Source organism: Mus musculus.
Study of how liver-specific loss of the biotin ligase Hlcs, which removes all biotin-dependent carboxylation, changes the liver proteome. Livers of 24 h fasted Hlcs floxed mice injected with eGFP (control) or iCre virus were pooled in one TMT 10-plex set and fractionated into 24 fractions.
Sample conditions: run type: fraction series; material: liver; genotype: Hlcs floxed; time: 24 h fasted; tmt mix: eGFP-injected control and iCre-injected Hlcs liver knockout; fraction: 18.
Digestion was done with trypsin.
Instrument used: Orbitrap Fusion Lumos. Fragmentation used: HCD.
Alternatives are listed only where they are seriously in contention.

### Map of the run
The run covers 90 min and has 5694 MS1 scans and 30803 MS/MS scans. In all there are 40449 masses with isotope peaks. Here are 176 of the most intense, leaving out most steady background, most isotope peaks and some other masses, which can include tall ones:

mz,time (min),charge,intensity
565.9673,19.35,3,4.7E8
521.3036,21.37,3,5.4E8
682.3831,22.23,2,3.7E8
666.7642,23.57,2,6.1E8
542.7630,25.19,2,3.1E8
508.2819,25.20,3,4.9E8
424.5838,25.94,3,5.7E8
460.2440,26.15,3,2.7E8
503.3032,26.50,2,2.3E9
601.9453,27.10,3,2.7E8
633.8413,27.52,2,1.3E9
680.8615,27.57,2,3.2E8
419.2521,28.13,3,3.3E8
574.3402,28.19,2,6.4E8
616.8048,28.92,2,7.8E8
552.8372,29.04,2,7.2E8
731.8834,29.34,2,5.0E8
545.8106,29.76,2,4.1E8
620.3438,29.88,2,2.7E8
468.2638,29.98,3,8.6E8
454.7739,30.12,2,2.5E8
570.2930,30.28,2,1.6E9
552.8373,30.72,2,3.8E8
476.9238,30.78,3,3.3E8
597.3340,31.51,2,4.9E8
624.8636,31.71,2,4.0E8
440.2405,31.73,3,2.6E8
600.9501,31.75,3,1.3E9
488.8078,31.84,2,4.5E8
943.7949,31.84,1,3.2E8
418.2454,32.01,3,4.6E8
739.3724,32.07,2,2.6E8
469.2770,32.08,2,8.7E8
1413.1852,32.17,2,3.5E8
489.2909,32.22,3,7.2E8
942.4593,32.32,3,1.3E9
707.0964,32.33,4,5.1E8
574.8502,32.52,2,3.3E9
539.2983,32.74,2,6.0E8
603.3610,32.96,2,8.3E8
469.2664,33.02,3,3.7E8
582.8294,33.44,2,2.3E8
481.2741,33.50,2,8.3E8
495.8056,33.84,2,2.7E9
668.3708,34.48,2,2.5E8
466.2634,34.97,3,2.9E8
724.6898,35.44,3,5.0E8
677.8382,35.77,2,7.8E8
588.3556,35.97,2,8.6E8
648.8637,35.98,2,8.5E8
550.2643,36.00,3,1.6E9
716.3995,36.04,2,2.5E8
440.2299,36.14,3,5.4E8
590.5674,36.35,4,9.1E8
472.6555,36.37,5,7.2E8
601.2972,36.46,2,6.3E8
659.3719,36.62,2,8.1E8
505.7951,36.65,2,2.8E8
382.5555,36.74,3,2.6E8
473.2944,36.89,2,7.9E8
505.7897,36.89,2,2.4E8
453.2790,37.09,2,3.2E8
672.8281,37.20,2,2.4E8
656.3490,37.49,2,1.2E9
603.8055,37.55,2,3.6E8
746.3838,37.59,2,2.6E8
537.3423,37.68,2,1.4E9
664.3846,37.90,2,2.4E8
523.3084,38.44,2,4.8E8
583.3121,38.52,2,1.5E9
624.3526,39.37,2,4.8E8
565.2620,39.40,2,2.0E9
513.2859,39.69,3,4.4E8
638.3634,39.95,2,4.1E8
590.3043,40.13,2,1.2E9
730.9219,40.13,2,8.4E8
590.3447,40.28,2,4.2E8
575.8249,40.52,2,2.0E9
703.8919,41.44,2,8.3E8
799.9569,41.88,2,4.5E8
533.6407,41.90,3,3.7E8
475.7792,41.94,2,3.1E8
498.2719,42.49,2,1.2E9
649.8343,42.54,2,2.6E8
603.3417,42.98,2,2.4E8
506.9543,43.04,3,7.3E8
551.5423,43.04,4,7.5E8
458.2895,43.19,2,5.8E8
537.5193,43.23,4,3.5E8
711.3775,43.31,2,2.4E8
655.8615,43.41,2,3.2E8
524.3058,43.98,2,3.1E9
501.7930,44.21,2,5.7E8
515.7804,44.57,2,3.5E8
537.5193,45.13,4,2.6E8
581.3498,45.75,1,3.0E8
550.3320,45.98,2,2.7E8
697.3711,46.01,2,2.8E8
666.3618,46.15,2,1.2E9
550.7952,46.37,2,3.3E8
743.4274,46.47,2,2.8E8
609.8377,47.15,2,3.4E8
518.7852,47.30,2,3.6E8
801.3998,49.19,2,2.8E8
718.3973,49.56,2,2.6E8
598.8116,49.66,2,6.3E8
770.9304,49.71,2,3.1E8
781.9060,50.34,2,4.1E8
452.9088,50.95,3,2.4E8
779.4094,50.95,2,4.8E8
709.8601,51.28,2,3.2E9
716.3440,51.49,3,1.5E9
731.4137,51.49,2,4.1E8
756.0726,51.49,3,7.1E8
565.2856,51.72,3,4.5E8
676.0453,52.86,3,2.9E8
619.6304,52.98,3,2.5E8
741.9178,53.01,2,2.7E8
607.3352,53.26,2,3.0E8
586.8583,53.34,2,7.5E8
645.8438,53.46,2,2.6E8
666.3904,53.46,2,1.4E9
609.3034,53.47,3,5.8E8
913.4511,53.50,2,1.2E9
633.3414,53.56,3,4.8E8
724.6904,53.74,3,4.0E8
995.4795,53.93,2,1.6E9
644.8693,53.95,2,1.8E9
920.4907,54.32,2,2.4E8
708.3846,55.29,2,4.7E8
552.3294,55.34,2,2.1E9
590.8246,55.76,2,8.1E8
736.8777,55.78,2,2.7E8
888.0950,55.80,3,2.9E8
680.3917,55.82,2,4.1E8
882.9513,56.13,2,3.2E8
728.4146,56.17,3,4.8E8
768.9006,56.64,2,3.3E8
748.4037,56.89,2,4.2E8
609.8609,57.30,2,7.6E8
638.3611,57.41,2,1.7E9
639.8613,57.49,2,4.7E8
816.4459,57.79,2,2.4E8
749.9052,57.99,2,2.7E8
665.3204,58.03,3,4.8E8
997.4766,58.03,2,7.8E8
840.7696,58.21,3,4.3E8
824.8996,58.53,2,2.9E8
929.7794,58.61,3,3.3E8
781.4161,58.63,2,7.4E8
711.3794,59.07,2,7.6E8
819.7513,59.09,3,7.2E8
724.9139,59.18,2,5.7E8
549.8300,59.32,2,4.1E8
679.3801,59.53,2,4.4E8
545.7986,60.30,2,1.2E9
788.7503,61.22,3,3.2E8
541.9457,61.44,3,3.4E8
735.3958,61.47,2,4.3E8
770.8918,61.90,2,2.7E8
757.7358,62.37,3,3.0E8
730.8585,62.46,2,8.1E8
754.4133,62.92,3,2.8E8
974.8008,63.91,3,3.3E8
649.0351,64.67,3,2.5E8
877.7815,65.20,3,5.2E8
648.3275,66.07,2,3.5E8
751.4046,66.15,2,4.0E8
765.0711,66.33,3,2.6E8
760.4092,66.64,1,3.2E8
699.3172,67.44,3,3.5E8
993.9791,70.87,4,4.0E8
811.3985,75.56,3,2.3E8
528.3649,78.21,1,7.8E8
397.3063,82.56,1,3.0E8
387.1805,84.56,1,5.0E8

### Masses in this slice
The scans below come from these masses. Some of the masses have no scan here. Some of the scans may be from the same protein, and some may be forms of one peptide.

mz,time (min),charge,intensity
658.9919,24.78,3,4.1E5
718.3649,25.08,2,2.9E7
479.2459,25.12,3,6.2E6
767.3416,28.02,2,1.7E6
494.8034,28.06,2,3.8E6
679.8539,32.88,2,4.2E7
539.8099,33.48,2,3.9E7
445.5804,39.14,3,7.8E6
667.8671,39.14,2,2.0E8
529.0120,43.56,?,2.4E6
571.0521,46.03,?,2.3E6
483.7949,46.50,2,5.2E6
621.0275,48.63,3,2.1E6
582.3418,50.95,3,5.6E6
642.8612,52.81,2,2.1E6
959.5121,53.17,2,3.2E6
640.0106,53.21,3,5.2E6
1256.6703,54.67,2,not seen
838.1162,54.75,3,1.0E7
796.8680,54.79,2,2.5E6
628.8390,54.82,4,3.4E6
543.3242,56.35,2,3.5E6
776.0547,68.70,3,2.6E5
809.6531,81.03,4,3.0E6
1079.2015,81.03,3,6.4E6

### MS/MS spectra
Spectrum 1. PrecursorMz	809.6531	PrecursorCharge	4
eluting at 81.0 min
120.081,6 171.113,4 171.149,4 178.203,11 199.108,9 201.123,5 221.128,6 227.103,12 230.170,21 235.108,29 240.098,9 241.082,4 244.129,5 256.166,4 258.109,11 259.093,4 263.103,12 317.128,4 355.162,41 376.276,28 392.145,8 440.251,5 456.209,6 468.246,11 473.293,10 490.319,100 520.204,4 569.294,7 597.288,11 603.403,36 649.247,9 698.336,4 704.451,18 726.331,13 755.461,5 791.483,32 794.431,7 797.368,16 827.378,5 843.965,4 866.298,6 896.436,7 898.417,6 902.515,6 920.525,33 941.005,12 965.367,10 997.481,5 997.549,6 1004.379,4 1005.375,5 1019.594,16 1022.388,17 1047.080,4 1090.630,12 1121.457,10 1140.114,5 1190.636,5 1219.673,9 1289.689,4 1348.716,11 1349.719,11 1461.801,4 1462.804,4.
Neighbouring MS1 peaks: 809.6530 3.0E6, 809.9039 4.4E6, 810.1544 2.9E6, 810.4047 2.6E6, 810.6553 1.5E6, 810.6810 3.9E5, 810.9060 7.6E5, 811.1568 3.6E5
Identified fragments: 376.28 [y1+ +K[TMT6plex]], 490.32 [y2+ +N], 603.40 [y3+ +I], 704.45 [y4+ +T], 791.48 [y5+ +S], 920.53 [y6+ +E], 1019.59 [y7+ +V], 1090.63 [y8+ +A], 1219.67 [y9+ +E], 1348.72 [y10+ +E], 1461.80 [y11+ +I], 263.10 [b2+ +DF], 392.15 [b3+ +E], 520.20 [b4+ +Q], 649.25 [b5+ +E], 866.30 [b7+ +C[Carbamidomethyl]G], 965.37 [b8+ +V], 1022.39 [b9+ +G], 1121.46 [b10+ +V], 473.29 [y2-NH3+], 902.52 [y6-H2O+], 1004.38 [b9-H2O+], 235.11 [a2+], 171.11 [internal-AV], 199.11 [internal-TP], 201.12 [internal-VT], 227.10 [internal-PE], 240.10 [internal-EQ-H2O], 241.08 [internal-EE-H2O], 256.17 [internal-VGV], 258.11 [internal-EQ], 259.09 [internal-EE], 317.13 [internal-C[Carbamidomethyl]GV], 355.16 [internal-PEQ], 456.21 [internal-TPEQ], 468.25 [internal-PEQI], 597.29 [internal-PEQIE], 726.33 [internal-PEQIEE], 120.08 [immonium F], 230.17 [cleaved tag], 1005.38 [b9-H2O+ isotope], 1349.72 [y10+ isotope], 1462.80 [y11+ isotope]
Proposed sequence: DFEQEC[Carbamidomethyl]GVGVVVTPEQIEEAVESTINK[TMT6plex], 99%

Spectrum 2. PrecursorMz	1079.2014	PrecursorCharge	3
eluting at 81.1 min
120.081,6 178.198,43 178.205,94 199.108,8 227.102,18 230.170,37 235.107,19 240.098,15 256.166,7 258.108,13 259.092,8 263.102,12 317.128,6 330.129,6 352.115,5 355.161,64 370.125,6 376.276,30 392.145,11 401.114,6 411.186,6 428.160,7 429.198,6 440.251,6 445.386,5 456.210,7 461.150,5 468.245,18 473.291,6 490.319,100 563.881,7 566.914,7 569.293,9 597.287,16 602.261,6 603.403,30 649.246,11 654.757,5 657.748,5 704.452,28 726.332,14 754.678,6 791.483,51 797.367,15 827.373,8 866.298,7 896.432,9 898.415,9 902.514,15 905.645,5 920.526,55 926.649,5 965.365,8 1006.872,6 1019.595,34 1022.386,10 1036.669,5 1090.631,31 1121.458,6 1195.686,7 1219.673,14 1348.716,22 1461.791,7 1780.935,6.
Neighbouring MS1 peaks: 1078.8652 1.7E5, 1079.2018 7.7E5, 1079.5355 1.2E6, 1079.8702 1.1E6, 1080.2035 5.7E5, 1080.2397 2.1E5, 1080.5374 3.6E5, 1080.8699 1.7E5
Same neutral mass as scan 1, in a different charge state and at about the same time. Shared peaks include scan 1's y4+, y5+, y6+, y7+, y8+, y9+, y10+ and y11+.
Identified fragments: 376.28 [y1+ +K[TMT6plex]], 490.32 [y2+ +N], 603.40 [y3+ +I], 704.45 [y4+ +T], 791.48 [y5+ +S], 920.53 [y6+ +E], 1019.60 [y7+ +V], 1090.63 [y8+ +A], 1219.67 [y9+ +E], 1348.72 [y10+ +E], 1461.79 [y11+ +I], 263.10 [b2+ +DF], 392.15 [b3+ +E], 649.25 [b5+ +QE], 866.30 [b7+ +C[Carbamidomethyl]G], 965.37 [b8+ +V], 1022.39 [b9+ +G], 1121.46 [b10+ +V], 473.29 [y2-NH3+], 902.51 [y6-H2O+], 235.11 [a2+], 199.11 [internal-TP], 227.10 [internal-PE], 240.10 [internal-EQ-H2O], 256.17 [internal-VGV], 258.11 [internal-EQ], 259.09 [internal-EE], 317.13 [internal-C[Carbamidomethyl]GV], 330.13 [internal-EEA], 355.16 [internal-PEQ], 429.20 [internal-EEAV], 456.21 [internal-TPEQ], 468.25 [internal-PEQI], 597.29 [internal-PEQIE], 726.33 [internal-PEQIEE], 120.08 [immonium F], 230.17 [cleaved tag]
Proposed sequence: DFEQEC[Carbamidomethyl]GVGVVVTPEQIEEAVESTINK[TMT6plex], 99%

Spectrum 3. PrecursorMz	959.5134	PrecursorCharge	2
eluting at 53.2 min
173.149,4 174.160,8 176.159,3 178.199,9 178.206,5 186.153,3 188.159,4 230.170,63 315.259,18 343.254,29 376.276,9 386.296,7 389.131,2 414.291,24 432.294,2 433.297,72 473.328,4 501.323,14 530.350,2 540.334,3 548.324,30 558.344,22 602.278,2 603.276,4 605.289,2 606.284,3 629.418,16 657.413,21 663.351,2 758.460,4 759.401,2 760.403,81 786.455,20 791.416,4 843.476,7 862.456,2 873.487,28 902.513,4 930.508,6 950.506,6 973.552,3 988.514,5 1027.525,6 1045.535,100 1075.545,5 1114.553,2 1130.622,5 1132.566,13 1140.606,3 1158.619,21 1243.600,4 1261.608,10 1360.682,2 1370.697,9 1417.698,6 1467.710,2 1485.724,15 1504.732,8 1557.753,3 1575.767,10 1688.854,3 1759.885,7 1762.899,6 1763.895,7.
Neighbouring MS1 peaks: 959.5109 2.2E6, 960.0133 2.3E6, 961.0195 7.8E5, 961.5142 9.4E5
Identified fragments: 376.28 [y1+ +K[TMT6plex]], 433.30 [y2+ +G], 548.32 [y3+ +D], 663.35 [y4+ +D], 760.40 [y5+ +P], 873.49 [y6+ +I], 988.51 [y7+ +D], 1075.55 [y8+ +S], 1132.57 [y9+ +G], 1261.61 [y10+ +E], 1360.68 [y11+ +V], 1417.70 [y12+ +G], 1504.73 [y13+ +S], 1575.77 [y14+ +A], 343.25 [b1+ +[TMT6plex]-L], 414.29 [b2+ +A], 501.32 [b3+ +S], 558.34 [b4+ +G], 657.41 [b5+ +V], 786.46 [b6+ +E], 843.48 [b7+ +G], 930.51 [b8+ +S], 1045.54 [b9+ +D], 1158.62 [b10+ +I], 1370.70 [b12+ +PD], 1485.72 [b13+ +D], 1114.55 [y9-H2O+], 1243.60 [y10-H2O+], 1557.75 [y14-H2O+], 540.33 [b4-H2O+], 1027.53 [b9-H2O+], 1140.61 [b10-H2O+], 1467.71 [b13-H2O+], 315.26 [a1+], 386.30 [a2+], 473.33 [a3+], 530.35 [a4+], 629.42 [a5+], 758.46 [a6+], 902.51 [a8+], 1130.62 [a10+], 950.51 [p-H2O++], 389.13 [internal-EGSD], 230.17 [cleaved tag]
Proposed sequence: [TMT6plex]-LASGVEGSDIPDDGK[TMT6plex], 99%

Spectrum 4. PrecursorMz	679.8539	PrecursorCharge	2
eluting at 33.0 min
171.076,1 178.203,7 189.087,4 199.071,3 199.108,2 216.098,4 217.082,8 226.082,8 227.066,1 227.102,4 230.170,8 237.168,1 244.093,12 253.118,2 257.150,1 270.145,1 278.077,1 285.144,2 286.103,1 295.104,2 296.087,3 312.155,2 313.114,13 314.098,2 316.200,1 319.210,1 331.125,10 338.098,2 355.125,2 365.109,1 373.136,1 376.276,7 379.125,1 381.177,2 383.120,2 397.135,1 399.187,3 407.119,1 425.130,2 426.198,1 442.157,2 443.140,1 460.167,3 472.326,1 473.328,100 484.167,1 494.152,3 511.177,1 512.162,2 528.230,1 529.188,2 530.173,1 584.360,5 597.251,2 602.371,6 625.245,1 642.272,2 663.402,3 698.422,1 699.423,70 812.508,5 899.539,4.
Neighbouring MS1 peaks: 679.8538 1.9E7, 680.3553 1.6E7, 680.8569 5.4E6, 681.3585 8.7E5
Identified fragments: 376.28 [y1+ +K[TMT6plex]], 473.33 [y2+ +P], 602.37 [y3+ +E], 699.42 [y4+ +P], 812.51 [y5+ +L], 899.54 [y6+ +S], 217.08 [b2+ +SE], 331.13 [b3+ +N], 460.17 [b4+ +E], 584.36 [y3-H2O+], 199.07 [b2-H2O+], 313.11 [b3-H2O+], 314.10 [b3-NH3+], 442.16 [b4-H2O+], 443.14 [b4-NH3+], 529.19 [b5-H2O+], 530.17 [b5-NH3+], 642.27 [b6-H2O+], 189.09 [a2+], 199.11 [internal-PE-CO], 216.10 [internal-EN-CO], 226.08 [internal-EN-H2O], 227.10 [internal-PE], 244.09 [internal-EN], 355.13 [internal-ENE-H2O], 373.14 [internal-ENE], 230.17 [cleaved tag]
Proposed sequence: SENESLPEPK[TMT6plex], 99%

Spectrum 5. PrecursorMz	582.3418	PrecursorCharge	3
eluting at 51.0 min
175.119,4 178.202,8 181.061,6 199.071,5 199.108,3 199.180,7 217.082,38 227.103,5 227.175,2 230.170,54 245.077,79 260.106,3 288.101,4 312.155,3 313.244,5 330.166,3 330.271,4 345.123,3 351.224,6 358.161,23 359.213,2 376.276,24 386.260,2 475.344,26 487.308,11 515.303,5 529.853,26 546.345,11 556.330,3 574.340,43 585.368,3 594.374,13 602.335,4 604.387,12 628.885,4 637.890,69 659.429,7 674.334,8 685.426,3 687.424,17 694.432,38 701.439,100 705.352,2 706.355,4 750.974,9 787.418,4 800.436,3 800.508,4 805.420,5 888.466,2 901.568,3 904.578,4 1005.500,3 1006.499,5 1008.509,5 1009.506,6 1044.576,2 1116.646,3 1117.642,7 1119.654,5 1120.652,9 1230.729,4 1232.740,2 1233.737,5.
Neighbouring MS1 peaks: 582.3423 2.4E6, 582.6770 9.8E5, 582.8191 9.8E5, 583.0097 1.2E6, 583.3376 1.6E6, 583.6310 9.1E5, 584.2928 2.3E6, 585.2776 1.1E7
Identified fragments: 376.28 [y1+ +K[TMT6plex]], 475.34 [y2+ +V], 604.39 [y3+ +E], 701.44 [y4+ +P], 351.22 [y4++], 529.85 [y5++ +K[TMT6plex]], 594.37 [y6++ +E], 637.89 [y7++ +S], 694.43 [y8++ +L], 750.97 [y9++ +L], 245.08 [b2+ +DE], 358.16 [b3+ +L], 1044.58 [b7+], 585.37 [y6-H2O++], 628.89 [y7-H2O++], 685.43 [y8-H2O++], 217.08 [a2+], 330.17 [a3+], 199.11 [internal-PE-CO], 199.18 [internal-LL-CO], 227.10 [internal-PE], 227.18 [internal-LL], 487.31 [internal-EK[TMT6plex]], 556.33 [internal-SEK[TMT6plex]-H2O], 574.34 [internal-SEK[TMT6plex]], 687.42 [internal-LSEK[TMT6plex]], 230.17 [cleaved tag]
Proposed sequence: DELLSEK[TMT6plex]PEVK[TMT6plex], 99%

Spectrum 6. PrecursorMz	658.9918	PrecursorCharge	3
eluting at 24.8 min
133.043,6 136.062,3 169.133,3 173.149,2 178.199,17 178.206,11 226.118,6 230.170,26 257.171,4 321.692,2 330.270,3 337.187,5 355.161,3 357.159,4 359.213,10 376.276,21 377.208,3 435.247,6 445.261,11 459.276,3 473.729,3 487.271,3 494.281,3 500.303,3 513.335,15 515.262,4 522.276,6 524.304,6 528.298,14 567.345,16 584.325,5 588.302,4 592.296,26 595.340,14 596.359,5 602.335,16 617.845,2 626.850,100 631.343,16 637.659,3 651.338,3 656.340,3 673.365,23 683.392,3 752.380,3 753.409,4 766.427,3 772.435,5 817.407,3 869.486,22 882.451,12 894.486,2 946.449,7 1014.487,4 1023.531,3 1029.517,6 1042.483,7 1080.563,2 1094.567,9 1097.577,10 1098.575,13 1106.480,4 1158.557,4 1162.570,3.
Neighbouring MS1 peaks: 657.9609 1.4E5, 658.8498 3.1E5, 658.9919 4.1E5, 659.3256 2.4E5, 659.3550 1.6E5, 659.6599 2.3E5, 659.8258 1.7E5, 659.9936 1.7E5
Identified fragments: 376.28 [y1+ +K[TMT6plex]], 513.34 [y2+ +H], 257.17 [y2++], 673.37 [y3+ +C[Carbamidomethyl]], 337.19 [y3++], 772.44 [y4+ +V], 869.49 [y5+ +P], 435.25 [y5++], 1029.52 [y6+ +C[Carbamidomethyl]], 515.26 [y6++], 1158.56 [y7+ +E], 445.26 [b2+ +[TMT6plex]-SQ], 592.30 [b3+ +M[Oxidation]], 817.41 [b5+ +PQ], 946.45 [b6+ +E], 1106.48 [b7+ +C[Carbamidomethyl]], 656.34 [y3-NH3+], 528.30 [b3-CH4SO+], 753.41 [b5-CH4SO+], 882.45 [b6-CH4SO+], 1042.48 [b7-CH4SO+], 637.66 [p-CH4SO+++], 355.16 [internal-PQE], 357.16 [internal-C[Carbamidomethyl]PV], 133.04 [immonium C(cam)], 230.17 [cleaved tag]
Proposed sequence: [TMT6plex]-SQM[Oxidation]PQEC[Carbamidomethyl]PVC[Carbamidomethyl]HK[TMT6plex], 99%

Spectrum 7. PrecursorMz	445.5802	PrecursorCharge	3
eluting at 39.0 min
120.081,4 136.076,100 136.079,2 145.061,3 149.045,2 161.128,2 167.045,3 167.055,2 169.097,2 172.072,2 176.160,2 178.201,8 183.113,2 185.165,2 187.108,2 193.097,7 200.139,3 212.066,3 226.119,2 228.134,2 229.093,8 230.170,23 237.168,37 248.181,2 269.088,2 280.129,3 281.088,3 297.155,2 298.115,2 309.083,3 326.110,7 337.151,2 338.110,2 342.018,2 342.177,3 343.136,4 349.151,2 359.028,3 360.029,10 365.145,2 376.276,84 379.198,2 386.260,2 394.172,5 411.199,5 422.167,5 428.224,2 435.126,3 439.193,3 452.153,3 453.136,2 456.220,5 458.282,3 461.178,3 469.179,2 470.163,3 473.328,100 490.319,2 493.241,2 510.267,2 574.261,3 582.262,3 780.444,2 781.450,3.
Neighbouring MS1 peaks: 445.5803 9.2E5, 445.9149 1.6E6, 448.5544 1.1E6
Identified fragments: 376.28 [y1+ +K[TMT6plex]], 473.33 [y2+ +P], 237.17 [y2++], 780.44 [y5+ +SGY], 229.09 [b3+ +GGN], 343.14 [b4+ +N], 456.22 [b5+ +L], 212.07 [b3-NH3+], 326.11 [b4-NH3+], 439.19 [b5-NH3+], 428.22 [a5+], 145.06 [internal-SG], 169.10 [internal-VS-H2O], 172.07 [internal-GN], 187.11 [internal-VS], 200.14 [internal-NL-CO], 228.13 [internal-NL], 342.18 [internal-NNL], 136.08 [immonium Y], 230.17 [cleaved tag]
Proposed sequence: GGNNLVSGYPK[TMT6plex], 99%

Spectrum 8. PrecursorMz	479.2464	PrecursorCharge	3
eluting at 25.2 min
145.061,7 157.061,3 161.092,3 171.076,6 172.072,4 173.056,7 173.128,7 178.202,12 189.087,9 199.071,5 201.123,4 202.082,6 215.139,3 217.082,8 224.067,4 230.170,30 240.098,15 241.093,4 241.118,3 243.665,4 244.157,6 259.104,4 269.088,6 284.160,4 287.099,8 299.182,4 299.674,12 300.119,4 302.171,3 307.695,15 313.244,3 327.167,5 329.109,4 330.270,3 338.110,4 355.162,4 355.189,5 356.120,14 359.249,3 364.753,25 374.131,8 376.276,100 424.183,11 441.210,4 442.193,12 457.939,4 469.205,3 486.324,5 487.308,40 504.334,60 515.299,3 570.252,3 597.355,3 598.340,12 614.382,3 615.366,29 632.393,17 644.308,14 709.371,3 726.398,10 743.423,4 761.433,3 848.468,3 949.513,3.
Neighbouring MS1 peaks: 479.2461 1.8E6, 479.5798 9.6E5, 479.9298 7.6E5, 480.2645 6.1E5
Identified fragments: 376.28 [y1+ +K[TMT6plex]], 504.33 [y2+ +Q], 632.39 [y3+ +Q], 761.43 [y4+ +E], 848.47 [y5+ +S], 949.51 [y6+ +T], 173.06 [b2+ +DG], 287.10 [b3+ +N], 374.13 [b4+ +S], 359.25 [y1-NH3+], 486.32 [y2-H2O+], 487.31 [y2-NH3+], 244.16 [y2-NH3++], 614.38 [y3-H2O+], 615.37 [y3-NH3+], 743.42 [y4-H2O+], 269.09 [b3-H2O+], 356.12 [b4-H2O+], 469.21 [b5-H2O+], 570.25 [b6-H2O+], 145.06 [a2+], 259.10 [a3+], 161.09 [internal-TS-CO], 171.08 [internal-TS-H2O], 172.07 [internal-GN], 173.13 [internal-SL-CO], 189.09 [internal-TS], 199.07 [internal-SE-H2O], 201.12 [internal-SL], 202.08 [internal-NS], 215.14 [internal-LT], 217.08 [internal-SE], 284.16 [internal-SLT-H2O], 302.17 [internal-SLT], 230.17 [cleaved tag]
Proposed sequence: DGNSLTSEQQK[TMT6plex], 99%

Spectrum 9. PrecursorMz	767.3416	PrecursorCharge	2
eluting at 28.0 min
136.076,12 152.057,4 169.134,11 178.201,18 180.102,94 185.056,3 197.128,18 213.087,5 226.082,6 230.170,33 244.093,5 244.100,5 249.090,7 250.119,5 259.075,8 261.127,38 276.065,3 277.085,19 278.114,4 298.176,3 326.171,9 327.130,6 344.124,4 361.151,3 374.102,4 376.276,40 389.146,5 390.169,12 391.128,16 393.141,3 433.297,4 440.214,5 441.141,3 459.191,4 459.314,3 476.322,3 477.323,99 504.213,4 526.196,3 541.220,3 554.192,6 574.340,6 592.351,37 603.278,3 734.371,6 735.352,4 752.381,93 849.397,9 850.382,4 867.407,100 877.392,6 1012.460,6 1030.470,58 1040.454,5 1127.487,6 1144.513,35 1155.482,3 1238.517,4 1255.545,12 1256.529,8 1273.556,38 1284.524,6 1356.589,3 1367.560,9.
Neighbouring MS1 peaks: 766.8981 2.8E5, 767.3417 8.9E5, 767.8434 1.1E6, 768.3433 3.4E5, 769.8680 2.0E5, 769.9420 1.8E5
Identified fragments: 376.28 [y1+ +K[TMT6plex]], 477.32 [y2+ +T], 592.35 [y3+ +D], 752.38 [y4+ +C[Carbamidomethyl]], 867.41 [y5+ +D], 1030.47 [y6+ +Y], 1144.51 [y7+ +N], 1273.56 [y8+ +E], 261.13 [b2+ +IM[Oxidation]], 390.17 [b3+ +E], 504.21 [b4+ +N], 459.31 [y2-H2O+], 574.34 [y3-H2O+], 734.37 [y4-H2O+], 735.35 [y4-NH3+], 849.40 [y5-H2O+], 850.38 [y5-NH3+], 1012.46 [y6-H2O+], 1127.49 [y7-NH3+], 1255.55 [y8-H2O+], 1256.53 [y8-NH3+], 1356.59 [y9-CH4SO+], 197.13 [b2-CH4SO+], 326.17 [b3-CH4SO+], 440.21 [b4-CH4SO+], 603.28 [b5-CH4SO+], 226.08 [internal-EN-H2O], 244.09 [internal-EN], 249.09 [internal-M[Oxidation]E-CO], 250.12 [internal-NY-CO], 259.08 [internal-M[Oxidation]E-H2O], 276.07 [internal-DC[Carbamidomethyl]], 277.09 [internal-M[Oxidation]E], 278.11 [internal-NY], 391.13 [internal-M[Oxidation]EN], 393.14 [internal-NYD], 554.19 [internal-M[Oxidation]ENY], 136.08 [immonium Y], 230.17 [cleaved tag]
Proposed sequence: IM[Oxidation]ENYDC[Carbamidomethyl]DTK[TMT6plex], 99%

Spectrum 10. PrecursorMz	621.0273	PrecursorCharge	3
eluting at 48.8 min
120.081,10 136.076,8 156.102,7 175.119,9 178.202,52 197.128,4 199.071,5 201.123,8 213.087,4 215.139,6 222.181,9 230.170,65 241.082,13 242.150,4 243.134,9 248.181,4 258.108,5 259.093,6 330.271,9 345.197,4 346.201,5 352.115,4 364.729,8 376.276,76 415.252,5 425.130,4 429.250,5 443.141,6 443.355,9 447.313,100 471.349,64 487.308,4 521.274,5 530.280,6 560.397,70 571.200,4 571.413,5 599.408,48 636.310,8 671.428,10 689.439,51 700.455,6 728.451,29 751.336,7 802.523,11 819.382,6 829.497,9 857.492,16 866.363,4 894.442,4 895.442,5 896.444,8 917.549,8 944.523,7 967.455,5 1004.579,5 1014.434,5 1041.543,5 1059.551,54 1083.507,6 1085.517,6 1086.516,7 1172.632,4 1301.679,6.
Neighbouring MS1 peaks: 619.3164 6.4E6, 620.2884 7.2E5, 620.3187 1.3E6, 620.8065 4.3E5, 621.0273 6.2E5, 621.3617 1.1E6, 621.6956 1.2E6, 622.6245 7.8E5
Identified fragments: 376.28 [y1+ +K[TMT6plex]], 447.31 [y2+ +A], 560.40 [y3+ +L], 689.44 [y4+ +E], 802.52 [y5+ +L], 917.55 [y6+ +D], 1004.58 [y7+ +S], 471.35 [b2+ +K[TMT6plex]L], 599.41 [b3+ +Q], 728.45 [b4+ +E], 364.73 [b4++], 857.49 [b5+ +E], 429.25 [b5++], 944.52 [b6+ +S], 1059.55 [b7+ +D], 530.28 [b7++], 1172.63 [b8+ +L], 1301.68 [b9+ +E], 671.43 [y4-H2O+], 1041.54 [b7-H2O+], 521.27 [b7-H2O++], 330.27 [a1+], 443.36 [a2+], 571.41 [a3+], 700.46 [a4+], 829.50 [a5+], 215.14 [internal-LE-CO], 241.08 [internal-EE-H2O], 242.15 [internal-LQ], 243.13 [internal-LE], 258.11 [internal-QE], 259.09 [internal-EE], 230.17 [cleaved tag]
Proposed sequence: K[TMT6plex]LQEESDLELAK[TMT6plex], 98%

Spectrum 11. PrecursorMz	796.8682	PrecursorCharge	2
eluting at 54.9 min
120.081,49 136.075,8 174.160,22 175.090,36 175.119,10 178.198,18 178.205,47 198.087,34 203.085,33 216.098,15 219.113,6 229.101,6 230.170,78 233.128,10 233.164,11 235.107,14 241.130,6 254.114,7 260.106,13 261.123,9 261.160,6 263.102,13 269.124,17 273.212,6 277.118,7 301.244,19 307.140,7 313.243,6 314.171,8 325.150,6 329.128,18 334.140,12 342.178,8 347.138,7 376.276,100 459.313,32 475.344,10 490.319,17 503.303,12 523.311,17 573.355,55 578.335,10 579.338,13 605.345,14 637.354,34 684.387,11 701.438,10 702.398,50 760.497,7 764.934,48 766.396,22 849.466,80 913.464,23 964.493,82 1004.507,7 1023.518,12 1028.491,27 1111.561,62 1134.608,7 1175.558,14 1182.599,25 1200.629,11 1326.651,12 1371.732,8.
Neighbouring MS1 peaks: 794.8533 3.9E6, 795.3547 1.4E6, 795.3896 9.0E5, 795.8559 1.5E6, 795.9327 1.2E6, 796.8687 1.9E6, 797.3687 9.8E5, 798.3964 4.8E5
Identified fragments: 376.28 [y1+ +K[TMT6plex]], 523.31 [y2+ +M[Oxidation]], 637.35 [y3+ +N], 766.40 [y4+ +E], 913.46 [y5+ +F], 1028.49 [y6+ +D], 1175.56 [y7+ +F], 203.09 [b2+ +MA], 260.11 [b3+ +G], 347.14 [b4+ +S], 459.31 [y2-CH4SO+], 573.36 [y3-CH4SO+], 702.40 [y4-CH4SO+], 849.47 [y5-CH4SO+], 964.49 [y6-CH4SO+], 1111.56 [y7-CH4SO+], 1182.60 [y8-CH4SO+], 1326.65 [y10-CH4SO+], 329.13 [b4-H2O+], 175.09 [a2+], 198.09 [internal-AGS-H2O], 216.10 [internal-AGS], 334.14 [internal-AFD], 120.08 [immonium F], 230.17 [cleaved tag]
Proposed sequence: MAGSAFDFENM[Oxidation]K[TMT6plex], 99%

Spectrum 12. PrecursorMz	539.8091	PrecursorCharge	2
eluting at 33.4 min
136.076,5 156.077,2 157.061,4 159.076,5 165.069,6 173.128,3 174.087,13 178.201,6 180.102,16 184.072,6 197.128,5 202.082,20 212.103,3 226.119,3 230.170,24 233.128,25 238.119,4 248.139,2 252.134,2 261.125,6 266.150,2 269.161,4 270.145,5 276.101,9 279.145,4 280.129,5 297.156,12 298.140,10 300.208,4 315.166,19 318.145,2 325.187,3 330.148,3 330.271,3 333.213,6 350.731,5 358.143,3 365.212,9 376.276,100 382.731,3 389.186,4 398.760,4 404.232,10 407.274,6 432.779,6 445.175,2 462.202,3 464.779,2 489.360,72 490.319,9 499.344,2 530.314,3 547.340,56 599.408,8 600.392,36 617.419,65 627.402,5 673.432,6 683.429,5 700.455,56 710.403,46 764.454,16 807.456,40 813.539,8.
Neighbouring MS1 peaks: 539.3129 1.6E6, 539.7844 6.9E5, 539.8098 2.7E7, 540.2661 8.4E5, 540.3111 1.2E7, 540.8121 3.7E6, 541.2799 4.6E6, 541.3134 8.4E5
Identified fragments: 376.28 [y1+ +K[TMT6plex]], 489.36 [y2+ +L], 617.42 [y3+ +Q], 764.45 [y4+ +M[Oxidation]], 382.73 [y4++], 202.08 [b2+ +NS], 315.17 [b3+ +L], 462.20 [b4+ +M[Oxidation]], 599.41 [y3-H2O+], 600.39 [y3-NH3+], 700.46 [y4-CH4SO+], 350.73 [y4-CH4SO++], 813.54 [y5-CH4SO+], 184.07 [b2-H2O+], 297.16 [b3-H2O+], 298.14 [b3-NH3+], 445.18 [b4-NH3+], 174.09 [a2+], 261.13 [internal-LM[Oxidation]], 276.10 [internal-M[Oxidation]Q], 389.19 [internal-LM[Oxidation]Q], 230.17 [cleaved tag]
Proposed sequence: NSLM[Oxidation]QLK[TMT6plex], 99%

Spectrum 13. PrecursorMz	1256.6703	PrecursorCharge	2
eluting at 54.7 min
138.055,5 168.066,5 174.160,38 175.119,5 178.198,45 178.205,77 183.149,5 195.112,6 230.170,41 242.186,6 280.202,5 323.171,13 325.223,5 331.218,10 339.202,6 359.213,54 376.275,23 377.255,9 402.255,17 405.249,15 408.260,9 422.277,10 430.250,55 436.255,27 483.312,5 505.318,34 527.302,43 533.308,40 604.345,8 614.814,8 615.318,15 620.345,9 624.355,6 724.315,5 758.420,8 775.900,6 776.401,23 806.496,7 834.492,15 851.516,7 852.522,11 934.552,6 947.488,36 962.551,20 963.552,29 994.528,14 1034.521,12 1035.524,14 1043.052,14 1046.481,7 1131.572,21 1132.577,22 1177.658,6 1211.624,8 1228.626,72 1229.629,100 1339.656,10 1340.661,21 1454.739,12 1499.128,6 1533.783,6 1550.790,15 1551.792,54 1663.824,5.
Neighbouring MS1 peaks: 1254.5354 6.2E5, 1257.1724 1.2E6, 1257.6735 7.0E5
Identified fragments: 376.28 [y1+ +K[TMT6plex]], 505.32 [y2+ +E], 620.35 [y3+ +D], 947.49 [y6+ +PTE], 1034.52 [y7+ +S], 1131.57 [y8+ +P], 1228.63 [y9+ +P], 614.81 [y9++], 1550.79 [y12+ +PPQ], 775.90 [y12++], 359.21 [b1+ +[TMT6plex]-E], 430.25 [b2+ +A], 527.30 [b3+ +P], 624.36 [b4+ +P], 834.49 [b6+ +PL], 962.55 [b7+ +Q], 1339.66 [y10-NH3+], 331.22 [a1+], 402.26 [a2+], 806.50 [a6+], 934.55 [a7+], 323.17 [internal-QPP], 339.20 [internal-PLQ], 405.25 [internal-PPPL], 436.26 [internal-PPLQ], 533.31 [internal-PPPLQ], 230.17 [cleaved tag], 1035.52 [y7+ isotope], 1132.58 [y8+ isotope], 1229.63 [y9+ isotope]
Proposed sequence: [TMT6plex]-EAPPPLQPPQPPSPTEDEK[TMT6plex], 99%

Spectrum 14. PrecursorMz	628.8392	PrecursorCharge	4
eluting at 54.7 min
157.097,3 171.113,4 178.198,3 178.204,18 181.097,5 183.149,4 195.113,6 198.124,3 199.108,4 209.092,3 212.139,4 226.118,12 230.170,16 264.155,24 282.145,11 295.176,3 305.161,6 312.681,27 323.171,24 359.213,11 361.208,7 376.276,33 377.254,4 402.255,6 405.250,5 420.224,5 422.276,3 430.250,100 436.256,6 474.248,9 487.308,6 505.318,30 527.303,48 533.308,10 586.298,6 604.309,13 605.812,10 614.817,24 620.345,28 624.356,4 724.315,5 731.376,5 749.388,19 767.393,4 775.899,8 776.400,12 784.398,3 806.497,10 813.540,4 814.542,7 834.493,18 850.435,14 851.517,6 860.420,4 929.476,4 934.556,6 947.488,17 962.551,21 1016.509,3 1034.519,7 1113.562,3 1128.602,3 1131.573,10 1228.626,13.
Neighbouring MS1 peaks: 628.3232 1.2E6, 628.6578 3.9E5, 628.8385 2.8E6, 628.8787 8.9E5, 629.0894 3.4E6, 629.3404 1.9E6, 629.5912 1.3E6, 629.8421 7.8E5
Same neutral mass as scan 13, at another charge and at about the same time. Recurring here: scan 13's y2+, y3+, y6+, y7+, y8+, y9+, y9++ and y12++.
Identified fragments: 376.28 [y1+ +K[TMT6plex]], 505.32 [y2+ +E], 620.35 [y3+ +D], 749.39 [y4+ +E], 850.44 [y5+ +T], 947.49 [y6+ +P], 474.25 [y6++], 1034.52 [y7+ +S], 1131.57 [y8+ +P], 1228.63 [y9+ +P], 614.82 [y9++], 775.90 [y12++ +PPQ], 359.21 [b1+ +[TMT6plex]-E], 430.25 [b2+ +A], 527.30 [b3+ +P], 624.36 [b4+ +P], 834.49 [b6+ +PL], 962.55 [b7+ +Q], 487.31 [y2-H2O+], 731.38 [y4-H2O+], 929.48 [y6-H2O+], 1016.51 [y7-H2O+], 1113.56 [y8-H2O+], 605.81 [y9-H2O++], 402.26 [a2+], 806.50 [a6+], 934.56 [a7+], 171.11 [internal-PT-CO], 181.10 [internal-PT-H2O], 195.11 [internal-PP], 198.12 [internal-QP-CO], 199.11 [internal-PT], 226.12 [internal-QP], 282.15 [internal-PPS], 323.17 [internal-QPP], 405.25 [internal-PPPL], 420.22 [internal-PPQP], 436.26 [internal-PPLQ], 533.31 [internal-PPPLQ], 604.31 [internal-PPQPPS], 230.17 [cleaved tag], 776.40 [y12++ isotope]
Proposed sequence: [TMT6plex]-EAPPPLQPPQPPSPTEDEK[TMT6plex], 99%

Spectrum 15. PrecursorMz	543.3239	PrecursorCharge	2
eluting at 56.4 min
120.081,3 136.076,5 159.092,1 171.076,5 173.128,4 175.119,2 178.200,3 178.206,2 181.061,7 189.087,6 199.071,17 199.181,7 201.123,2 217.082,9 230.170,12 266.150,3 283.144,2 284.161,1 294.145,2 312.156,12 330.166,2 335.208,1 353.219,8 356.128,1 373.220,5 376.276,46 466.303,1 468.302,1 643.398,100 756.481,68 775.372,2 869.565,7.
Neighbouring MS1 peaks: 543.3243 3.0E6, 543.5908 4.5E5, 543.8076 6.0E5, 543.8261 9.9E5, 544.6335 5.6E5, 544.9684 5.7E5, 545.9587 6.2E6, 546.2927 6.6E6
Identified fragments: -
Proposed sequence: not identified

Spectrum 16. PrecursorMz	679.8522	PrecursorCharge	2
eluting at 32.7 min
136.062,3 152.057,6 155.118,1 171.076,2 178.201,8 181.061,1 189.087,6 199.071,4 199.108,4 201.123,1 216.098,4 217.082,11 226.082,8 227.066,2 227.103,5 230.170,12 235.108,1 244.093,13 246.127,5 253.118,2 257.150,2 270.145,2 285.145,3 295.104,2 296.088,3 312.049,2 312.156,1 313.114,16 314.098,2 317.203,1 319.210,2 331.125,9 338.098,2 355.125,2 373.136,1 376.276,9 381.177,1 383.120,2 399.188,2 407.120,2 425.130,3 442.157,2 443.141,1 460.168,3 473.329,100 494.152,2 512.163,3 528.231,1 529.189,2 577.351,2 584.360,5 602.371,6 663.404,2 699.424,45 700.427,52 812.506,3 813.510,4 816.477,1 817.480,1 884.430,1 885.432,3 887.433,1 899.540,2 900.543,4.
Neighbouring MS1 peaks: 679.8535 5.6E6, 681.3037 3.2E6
The same precursor as scan 4 and at about the same time. The peaks in common include that scan's b3+, b4+, y1+, y2+, y3+, y4+, y5+ and y6+.
Identified fragments: 376.28 [y1+ +K[TMT6plex]], 473.33 [y2+ +P], 602.37 [y3+ +E], 699.42 [y4+ +P], 812.51 [y5+ +L], 899.54 [y6+ +S], 217.08 [b2+ +SE], 331.13 [b3+ +N], 460.17 [b4+ +E], 584.36 [y3-H2O+], 199.07 [b2-H2O+], 313.11 [b3-H2O+], 314.10 [b3-NH3+], 442.16 [b4-H2O+], 443.14 [b4-NH3+], 529.19 [b5-H2O+], 189.09 [a2+], 199.11 [internal-PE-CO], 201.12 [internal-SL], 216.10 [internal-EN-CO], 226.08 [internal-EN-H2O], 227.10 [internal-PE], 244.09 [internal-EN], 355.13 [internal-ENE-H2O], 373.14 [internal-ENE], 230.17 [cleaved tag]
Proposed sequence: SENESLPEPK[TMT6plex], 99%

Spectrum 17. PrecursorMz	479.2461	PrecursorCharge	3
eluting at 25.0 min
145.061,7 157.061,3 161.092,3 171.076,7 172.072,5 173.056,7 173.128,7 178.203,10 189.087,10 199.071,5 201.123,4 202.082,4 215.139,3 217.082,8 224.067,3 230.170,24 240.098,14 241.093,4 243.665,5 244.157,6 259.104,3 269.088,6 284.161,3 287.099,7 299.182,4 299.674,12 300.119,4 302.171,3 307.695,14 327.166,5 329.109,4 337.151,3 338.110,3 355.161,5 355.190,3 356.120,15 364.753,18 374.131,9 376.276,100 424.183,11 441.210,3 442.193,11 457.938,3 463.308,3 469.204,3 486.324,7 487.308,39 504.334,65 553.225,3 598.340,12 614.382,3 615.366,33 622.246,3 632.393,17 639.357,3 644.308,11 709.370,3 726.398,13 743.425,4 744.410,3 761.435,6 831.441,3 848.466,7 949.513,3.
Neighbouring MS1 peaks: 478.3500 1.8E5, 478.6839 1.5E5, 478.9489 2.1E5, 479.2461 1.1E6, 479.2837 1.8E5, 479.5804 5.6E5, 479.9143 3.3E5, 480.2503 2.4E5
The same precursor as scan 8 and at about the same time. Shared peaks include scan 8's b3+, b4+, y1+, y2+, y3+, y4+, y5+ and y6+.
Identified fragments: 376.28 [y1+ +K[TMT6plex]], 504.33 [y2+ +Q], 632.39 [y3+ +Q], 761.44 [y4+ +E], 848.47 [y5+ +S], 949.51 [y6+ +T], 173.06 [b2+ +DG], 287.10 [b3+ +N], 374.13 [b4+ +S], 486.32 [y2-H2O+], 487.31 [y2-NH3+], 244.16 [y2-NH3++], 614.38 [y3-H2O+], 615.37 [y3-NH3+], 743.43 [y4-H2O+], 744.41 [y4-NH3+], 831.44 [y5-NH3+], 269.09 [b3-H2O+], 356.12 [b4-H2O+], 469.20 [b5-H2O+], 145.06 [a2+], 259.10 [a3+], 161.09 [internal-TS-CO], 171.08 [internal-TS-H2O], 172.07 [internal-GN], 173.13 [internal-SL-CO], 189.09 [internal-TS], 199.07 [internal-SE-H2O], 201.12 [internal-SL], 202.08 [internal-NS], 215.14 [internal-LT], 217.08 [internal-SE], 284.16 [internal-SLT-H2O], 302.17 [internal-SLT], 230.17 [cleaved tag]
Proposed sequence: DGNSLTSEQQK[TMT6plex], 99%

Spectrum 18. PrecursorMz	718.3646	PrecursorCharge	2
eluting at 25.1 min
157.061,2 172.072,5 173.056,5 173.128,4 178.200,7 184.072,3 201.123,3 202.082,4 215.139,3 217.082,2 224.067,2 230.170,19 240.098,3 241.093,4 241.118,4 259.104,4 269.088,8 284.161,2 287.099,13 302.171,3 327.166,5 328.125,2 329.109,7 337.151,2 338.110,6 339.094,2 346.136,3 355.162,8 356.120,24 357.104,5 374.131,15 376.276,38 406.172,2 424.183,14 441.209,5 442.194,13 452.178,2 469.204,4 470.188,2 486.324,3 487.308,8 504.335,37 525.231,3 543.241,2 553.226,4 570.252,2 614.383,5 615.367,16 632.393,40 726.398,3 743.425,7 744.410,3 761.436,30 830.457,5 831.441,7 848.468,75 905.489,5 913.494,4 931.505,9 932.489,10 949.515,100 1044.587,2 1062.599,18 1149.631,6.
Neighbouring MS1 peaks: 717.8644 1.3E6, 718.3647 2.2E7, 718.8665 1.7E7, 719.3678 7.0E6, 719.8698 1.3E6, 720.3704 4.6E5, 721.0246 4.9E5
Same neutral mass as scan 17, at another charge and at about the same time. The peaks in common include scan 17's b3+, b4+, y1+, y2+, y3+, y4+, y5+ and y6+.
Identified fragments: 376.28 [y1+ +K[TMT6plex]], 504.34 [y2+ +Q], 632.39 [y3+ +Q], 761.44 [y4+ +E], 848.47 [y5+ +S], 949.52 [y6+ +T], 1062.60 [y7+ +L], 1149.63 [y8+ +S], 173.06 [b2+ +DG], 287.10 [b3+ +N], 374.13 [b4+ +S], 486.32 [y2-H2O+], 487.31 [y2-NH3+], 614.38 [y3-H2O+], 615.37 [y3-NH3+], 743.43 [y4-H2O+], 744.41 [y4-NH3+], 830.46 [y5-H2O+], 831.44 [y5-NH3+], 931.51 [y6-H2O+], 932.49 [y6-NH3+], 1044.59 [y7-H2O+], 269.09 [b3-H2O+], 356.12 [b4-H2O+], 357.10 [b4-NH3+], 469.20 [b5-H2O+], 470.19 [b5-NH3+], 570.25 [b6-H2O+], 259.10 [a3+], 346.14 [a4+], 172.07 [internal-GN], 173.13 [internal-SL-CO], 184.07 [internal-NS-H2O], 201.12 [internal-SL], 202.08 [internal-NS], 215.14 [internal-LT], 217.08 [internal-SE], 284.16 [internal-SLT-H2O], 302.17 [internal-SLT], 230.17 [cleaved tag]
Proposed sequence: DGNSLTSEQQK[TMT6plex], 99%

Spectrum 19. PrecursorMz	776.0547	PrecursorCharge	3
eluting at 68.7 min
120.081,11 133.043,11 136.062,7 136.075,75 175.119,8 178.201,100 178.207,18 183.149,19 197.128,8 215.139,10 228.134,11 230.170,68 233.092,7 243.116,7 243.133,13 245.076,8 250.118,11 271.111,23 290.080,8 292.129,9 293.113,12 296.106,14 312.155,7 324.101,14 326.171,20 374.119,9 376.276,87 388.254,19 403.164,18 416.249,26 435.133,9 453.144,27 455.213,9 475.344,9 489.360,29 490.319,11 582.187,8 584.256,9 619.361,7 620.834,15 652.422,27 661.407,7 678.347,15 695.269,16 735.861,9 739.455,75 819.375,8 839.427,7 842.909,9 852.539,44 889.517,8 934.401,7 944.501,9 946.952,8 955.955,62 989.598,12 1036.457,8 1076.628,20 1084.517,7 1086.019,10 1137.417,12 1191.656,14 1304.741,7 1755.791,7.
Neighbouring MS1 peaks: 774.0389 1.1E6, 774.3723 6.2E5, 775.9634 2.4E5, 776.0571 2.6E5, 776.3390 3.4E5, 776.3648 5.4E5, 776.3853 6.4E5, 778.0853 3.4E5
Identified fragments: 376.28 [y1+ +K[TMT6plex]], 475.34 [y2+ +V], 661.41 [y4+ +GE], 889.52 [y6+ +DL], 620.83 [y9++ +SIE[Cation:Na]], 678.35 [y10++ +D], 735.86 [y11++ +D], 842.91 [y13++ +VD], 955.96 [y15++ +PE], 416.25 [b1+ +[TMT6plex]-W], 946.95 [y15-H2O++], 388.25 [a1+], 326.17 [internal-PEV], 230.17 [cleaved tag]
Proposed sequence: [TMT6plex]-WPEVDDDSIEDLGEVK[TMT6plex] with a sodium ion in place of a proton (+21.982 Da) (unlocalised), 90%

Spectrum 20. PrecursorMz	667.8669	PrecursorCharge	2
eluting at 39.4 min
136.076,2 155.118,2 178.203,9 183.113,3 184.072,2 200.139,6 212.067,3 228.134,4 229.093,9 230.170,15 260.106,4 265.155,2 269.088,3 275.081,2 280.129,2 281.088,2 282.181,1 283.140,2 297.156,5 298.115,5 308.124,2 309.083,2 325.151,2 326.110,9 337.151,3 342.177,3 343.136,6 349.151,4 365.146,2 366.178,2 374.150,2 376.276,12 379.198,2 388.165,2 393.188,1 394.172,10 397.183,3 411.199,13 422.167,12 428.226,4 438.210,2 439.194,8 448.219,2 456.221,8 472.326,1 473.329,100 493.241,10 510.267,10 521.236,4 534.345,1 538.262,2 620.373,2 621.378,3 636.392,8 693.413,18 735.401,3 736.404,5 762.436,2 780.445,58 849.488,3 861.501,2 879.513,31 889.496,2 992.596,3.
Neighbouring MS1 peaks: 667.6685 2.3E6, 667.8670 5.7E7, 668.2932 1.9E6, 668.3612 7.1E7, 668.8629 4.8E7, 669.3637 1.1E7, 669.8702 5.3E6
The same neutral mass as scan 7, at another charge and at about the same time. Shared peaks include scan 7's b3+, b4+, b5+, y1+, y2+ and y5+.
Identified fragments: 376.28 [y1+ +K[TMT6plex]], 473.33 [y2+ +P], 636.39 [y3+ +Y], 693.41 [y4+ +G], 780.45 [y5+ +S], 879.51 [y6+ +V], 992.60 [y7+ +L], 229.09 [b3+ +GGN], 343.14 [b4+ +N], 456.22 [b5+ +L], 762.44 [y5-H2O+], 861.50 [y6-H2O+], 212.07 [b3-NH3+], 326.11 [b4-NH3+], 438.21 [b5-H2O+], 439.19 [b5-NH3+], 538.26 [b6-NH3+], 428.23 [a5+], 200.14 [internal-NL-CO], 228.13 [internal-NL], 308.12 [internal-SGY], 342.18 [internal-NNL], 136.08 [immonium Y], 230.17 [cleaved tag]
Proposed sequence: GGNNLVSGYPK[TMT6plex], 99%

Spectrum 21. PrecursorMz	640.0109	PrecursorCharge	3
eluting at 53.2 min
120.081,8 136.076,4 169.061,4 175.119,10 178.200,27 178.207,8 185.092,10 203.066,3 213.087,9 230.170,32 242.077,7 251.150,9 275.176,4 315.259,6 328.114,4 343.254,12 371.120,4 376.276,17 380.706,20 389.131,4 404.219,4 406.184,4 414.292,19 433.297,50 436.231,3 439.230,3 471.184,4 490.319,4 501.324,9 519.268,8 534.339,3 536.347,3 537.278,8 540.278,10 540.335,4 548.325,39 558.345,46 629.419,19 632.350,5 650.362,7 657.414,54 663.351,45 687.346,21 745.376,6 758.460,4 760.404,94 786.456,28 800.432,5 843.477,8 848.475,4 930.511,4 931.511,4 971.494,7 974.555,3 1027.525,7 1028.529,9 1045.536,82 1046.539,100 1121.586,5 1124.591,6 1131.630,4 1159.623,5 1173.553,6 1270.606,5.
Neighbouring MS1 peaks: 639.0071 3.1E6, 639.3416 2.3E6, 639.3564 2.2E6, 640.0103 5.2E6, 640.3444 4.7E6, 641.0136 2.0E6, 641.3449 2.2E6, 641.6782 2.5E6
The same neutral mass as scan 3, at another charge and at about the same time. Recurring here: that scan's b7+, b8+, b9+, y1+, y2+, y3+, y4+ and y5+.
Identified fragments: 376.28 [y1+ +K[TMT6plex]], 433.30 [y2+ +G], 548.33 [y3+ +D], 663.35 [y4+ +D], 760.40 [y5+ +P], 380.71 [y5++], 343.25 [b1+ +[TMT6plex]-L], 414.29 [b2+ +A], 501.32 [b3+ +S], 558.35 [b4+ +G], 657.41 [b5+ +V], 786.46 [b6+ +E], 843.48 [b7+ +G], 930.51 [b8+ +S], 1045.54 [b9+ +D], 971.49 [y7-NH3+], 540.34 [b4-H2O+], 1027.53 [b9-H2O+], 315.26 [a1+], 629.42 [a5+], 758.46 [a6+], 185.09 [internal-PD-CO], 203.07 [internal-SD], 213.09 [internal-PD], 328.11 [internal-PDD], 389.13 [internal-EGSD], 230.17 [cleaved tag], 931.51 [b8+ isotope], 1046.54 [b9+ isotope]
Proposed sequence: [TMT6plex]-LASGVEGSDIPDDGK[TMT6plex], 99%

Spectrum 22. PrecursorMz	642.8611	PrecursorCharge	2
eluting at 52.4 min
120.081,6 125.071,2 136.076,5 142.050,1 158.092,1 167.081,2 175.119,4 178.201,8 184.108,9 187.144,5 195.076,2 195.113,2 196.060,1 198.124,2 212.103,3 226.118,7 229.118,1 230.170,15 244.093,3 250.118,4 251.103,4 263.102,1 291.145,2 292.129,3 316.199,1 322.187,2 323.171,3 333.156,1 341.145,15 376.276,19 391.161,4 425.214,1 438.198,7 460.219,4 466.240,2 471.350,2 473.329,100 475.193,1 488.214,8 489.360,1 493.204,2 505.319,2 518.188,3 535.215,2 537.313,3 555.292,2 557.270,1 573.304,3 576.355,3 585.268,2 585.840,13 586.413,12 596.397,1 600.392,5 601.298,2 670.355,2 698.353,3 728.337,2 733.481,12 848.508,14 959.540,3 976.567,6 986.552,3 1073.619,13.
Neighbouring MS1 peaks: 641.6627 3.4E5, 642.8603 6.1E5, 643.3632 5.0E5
Identified fragments: 376.28 [y1+ +K[TMT6plex]], 473.33 [y2+ +P], 586.41 [y3+ +L], 733.48 [y4+ +F], 848.51 [y5+ +D], 976.57 [y6+ +Q], 1073.62 [y7+ +P], 537.31 [y7++], 585.84 [y8++ +P], 212.10 [b2+ +NP], 959.54 [y6-NH3+], 195.08 [b2-NH3+], 291.15 [b3-H2O+], 292.13 [b3-NH3+], 535.22 [b5-NH3+], 184.11 [a2+], 195.11 [internal-PP], 198.12 [internal-PQ-CO], 226.12 [internal-PQ], 244.09 [internal-QD], 263.10 [internal-DF], 323.17 [internal-PPQ], 341.15 [internal-PQD], 391.16 [internal-QDF], 438.20 [internal-PPQD], 488.21 [internal-PQDF], 585.27 [internal-PPQDF], 601.30 [internal-PQDFL], 698.35 [internal-PPQDFL], 120.08 [immonium F], 230.17 [cleaved tag]
Proposed sequence: NPPQDFLPK[TMT6plex], 99%

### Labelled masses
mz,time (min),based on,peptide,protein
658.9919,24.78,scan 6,[TMT6plex]-SQM[Oxidation]PQEC[Carbamidomethyl]PVC[Carbamidomethyl]HK[TMT6plex],Zbtb7b
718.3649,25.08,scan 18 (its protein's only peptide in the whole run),DGNSLTSEQQK[TMT6plex],Lpcat3 (rests on one peptide)
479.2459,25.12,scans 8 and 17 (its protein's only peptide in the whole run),DGNSLTSEQQK[TMT6plex],Lpcat3 (rests on one peptide)
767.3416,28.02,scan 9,IM[Oxidation]ENYDC[Carbamidomethyl]DTK[TMT6plex],Abcf3
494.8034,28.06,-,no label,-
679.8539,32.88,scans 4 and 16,SENESLPEPK[TMT6plex],Apool
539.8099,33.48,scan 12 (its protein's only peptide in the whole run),NSLM[Oxidation]QLK[TMT6plex],Prodh2 (rests on one peptide)
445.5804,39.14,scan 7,GGNNLVSGYPK[TMT6plex],Hpx
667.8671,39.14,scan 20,GGNNLVSGYPK[TMT6plex],Hpx
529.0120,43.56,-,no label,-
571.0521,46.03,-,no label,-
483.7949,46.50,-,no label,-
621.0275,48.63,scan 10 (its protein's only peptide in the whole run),K[TMT6plex]LQEESDLELAK[TMT6plex],Eif3j1 (or a close relative) (rests on one peptide)
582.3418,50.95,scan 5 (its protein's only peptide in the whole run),DELLSEK[TMT6plex]PEVK[TMT6plex],Nfia (rests on one peptide)
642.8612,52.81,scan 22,NPPQDFLPK[TMT6plex],Apool
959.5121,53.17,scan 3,[TMT6plex]-LASGVEGSDIPDDGK[TMT6plex],Oxsr1
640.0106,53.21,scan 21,[TMT6plex]-LASGVEGSDIPDDGK[TMT6plex],Oxsr1
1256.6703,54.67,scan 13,[TMT6plex]-EAPPPLQPPQPPSPTEDEK[TMT6plex],Prkcsh
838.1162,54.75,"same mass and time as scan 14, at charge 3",[TMT6plex]-EAPPPLQPPQPPSPTEDEK[TMT6plex],Prkcsh
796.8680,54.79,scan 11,MAGSAFDFENM[Oxidation]K[TMT6plex],Gdi1
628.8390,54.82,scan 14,[TMT6plex]-EAPPPLQPPQPPSPTEDEK[TMT6plex],Prkcsh
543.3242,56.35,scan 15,no label,-
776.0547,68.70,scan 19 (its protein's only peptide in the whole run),[TMT6plex]-WPEVDDDSIEDLGEVK[TMT6plex] with a sodium ion in place of a proton (+21.982 Da) (unlocalised),Denr (rests on one peptide)
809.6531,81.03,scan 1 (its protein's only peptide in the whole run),DFEQEC[Carbamidomethyl]GVGVVVTPEQIEEAVESTINK[TMT6plex],Qars1 (rests on one peptide)
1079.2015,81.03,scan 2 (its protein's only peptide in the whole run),DFEQEC[Carbamidomethyl]GVGVVVTPEQIEEAVESTINK[TMT6plex],Qars1 (rests on one peptide)

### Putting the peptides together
- Scans 4, 16 and 22: 2 peptides of MICOS complex subunit Mic27 (Apool, Q78IK4). These scans cover residues 106-114 and 187-196 of its 265 residues.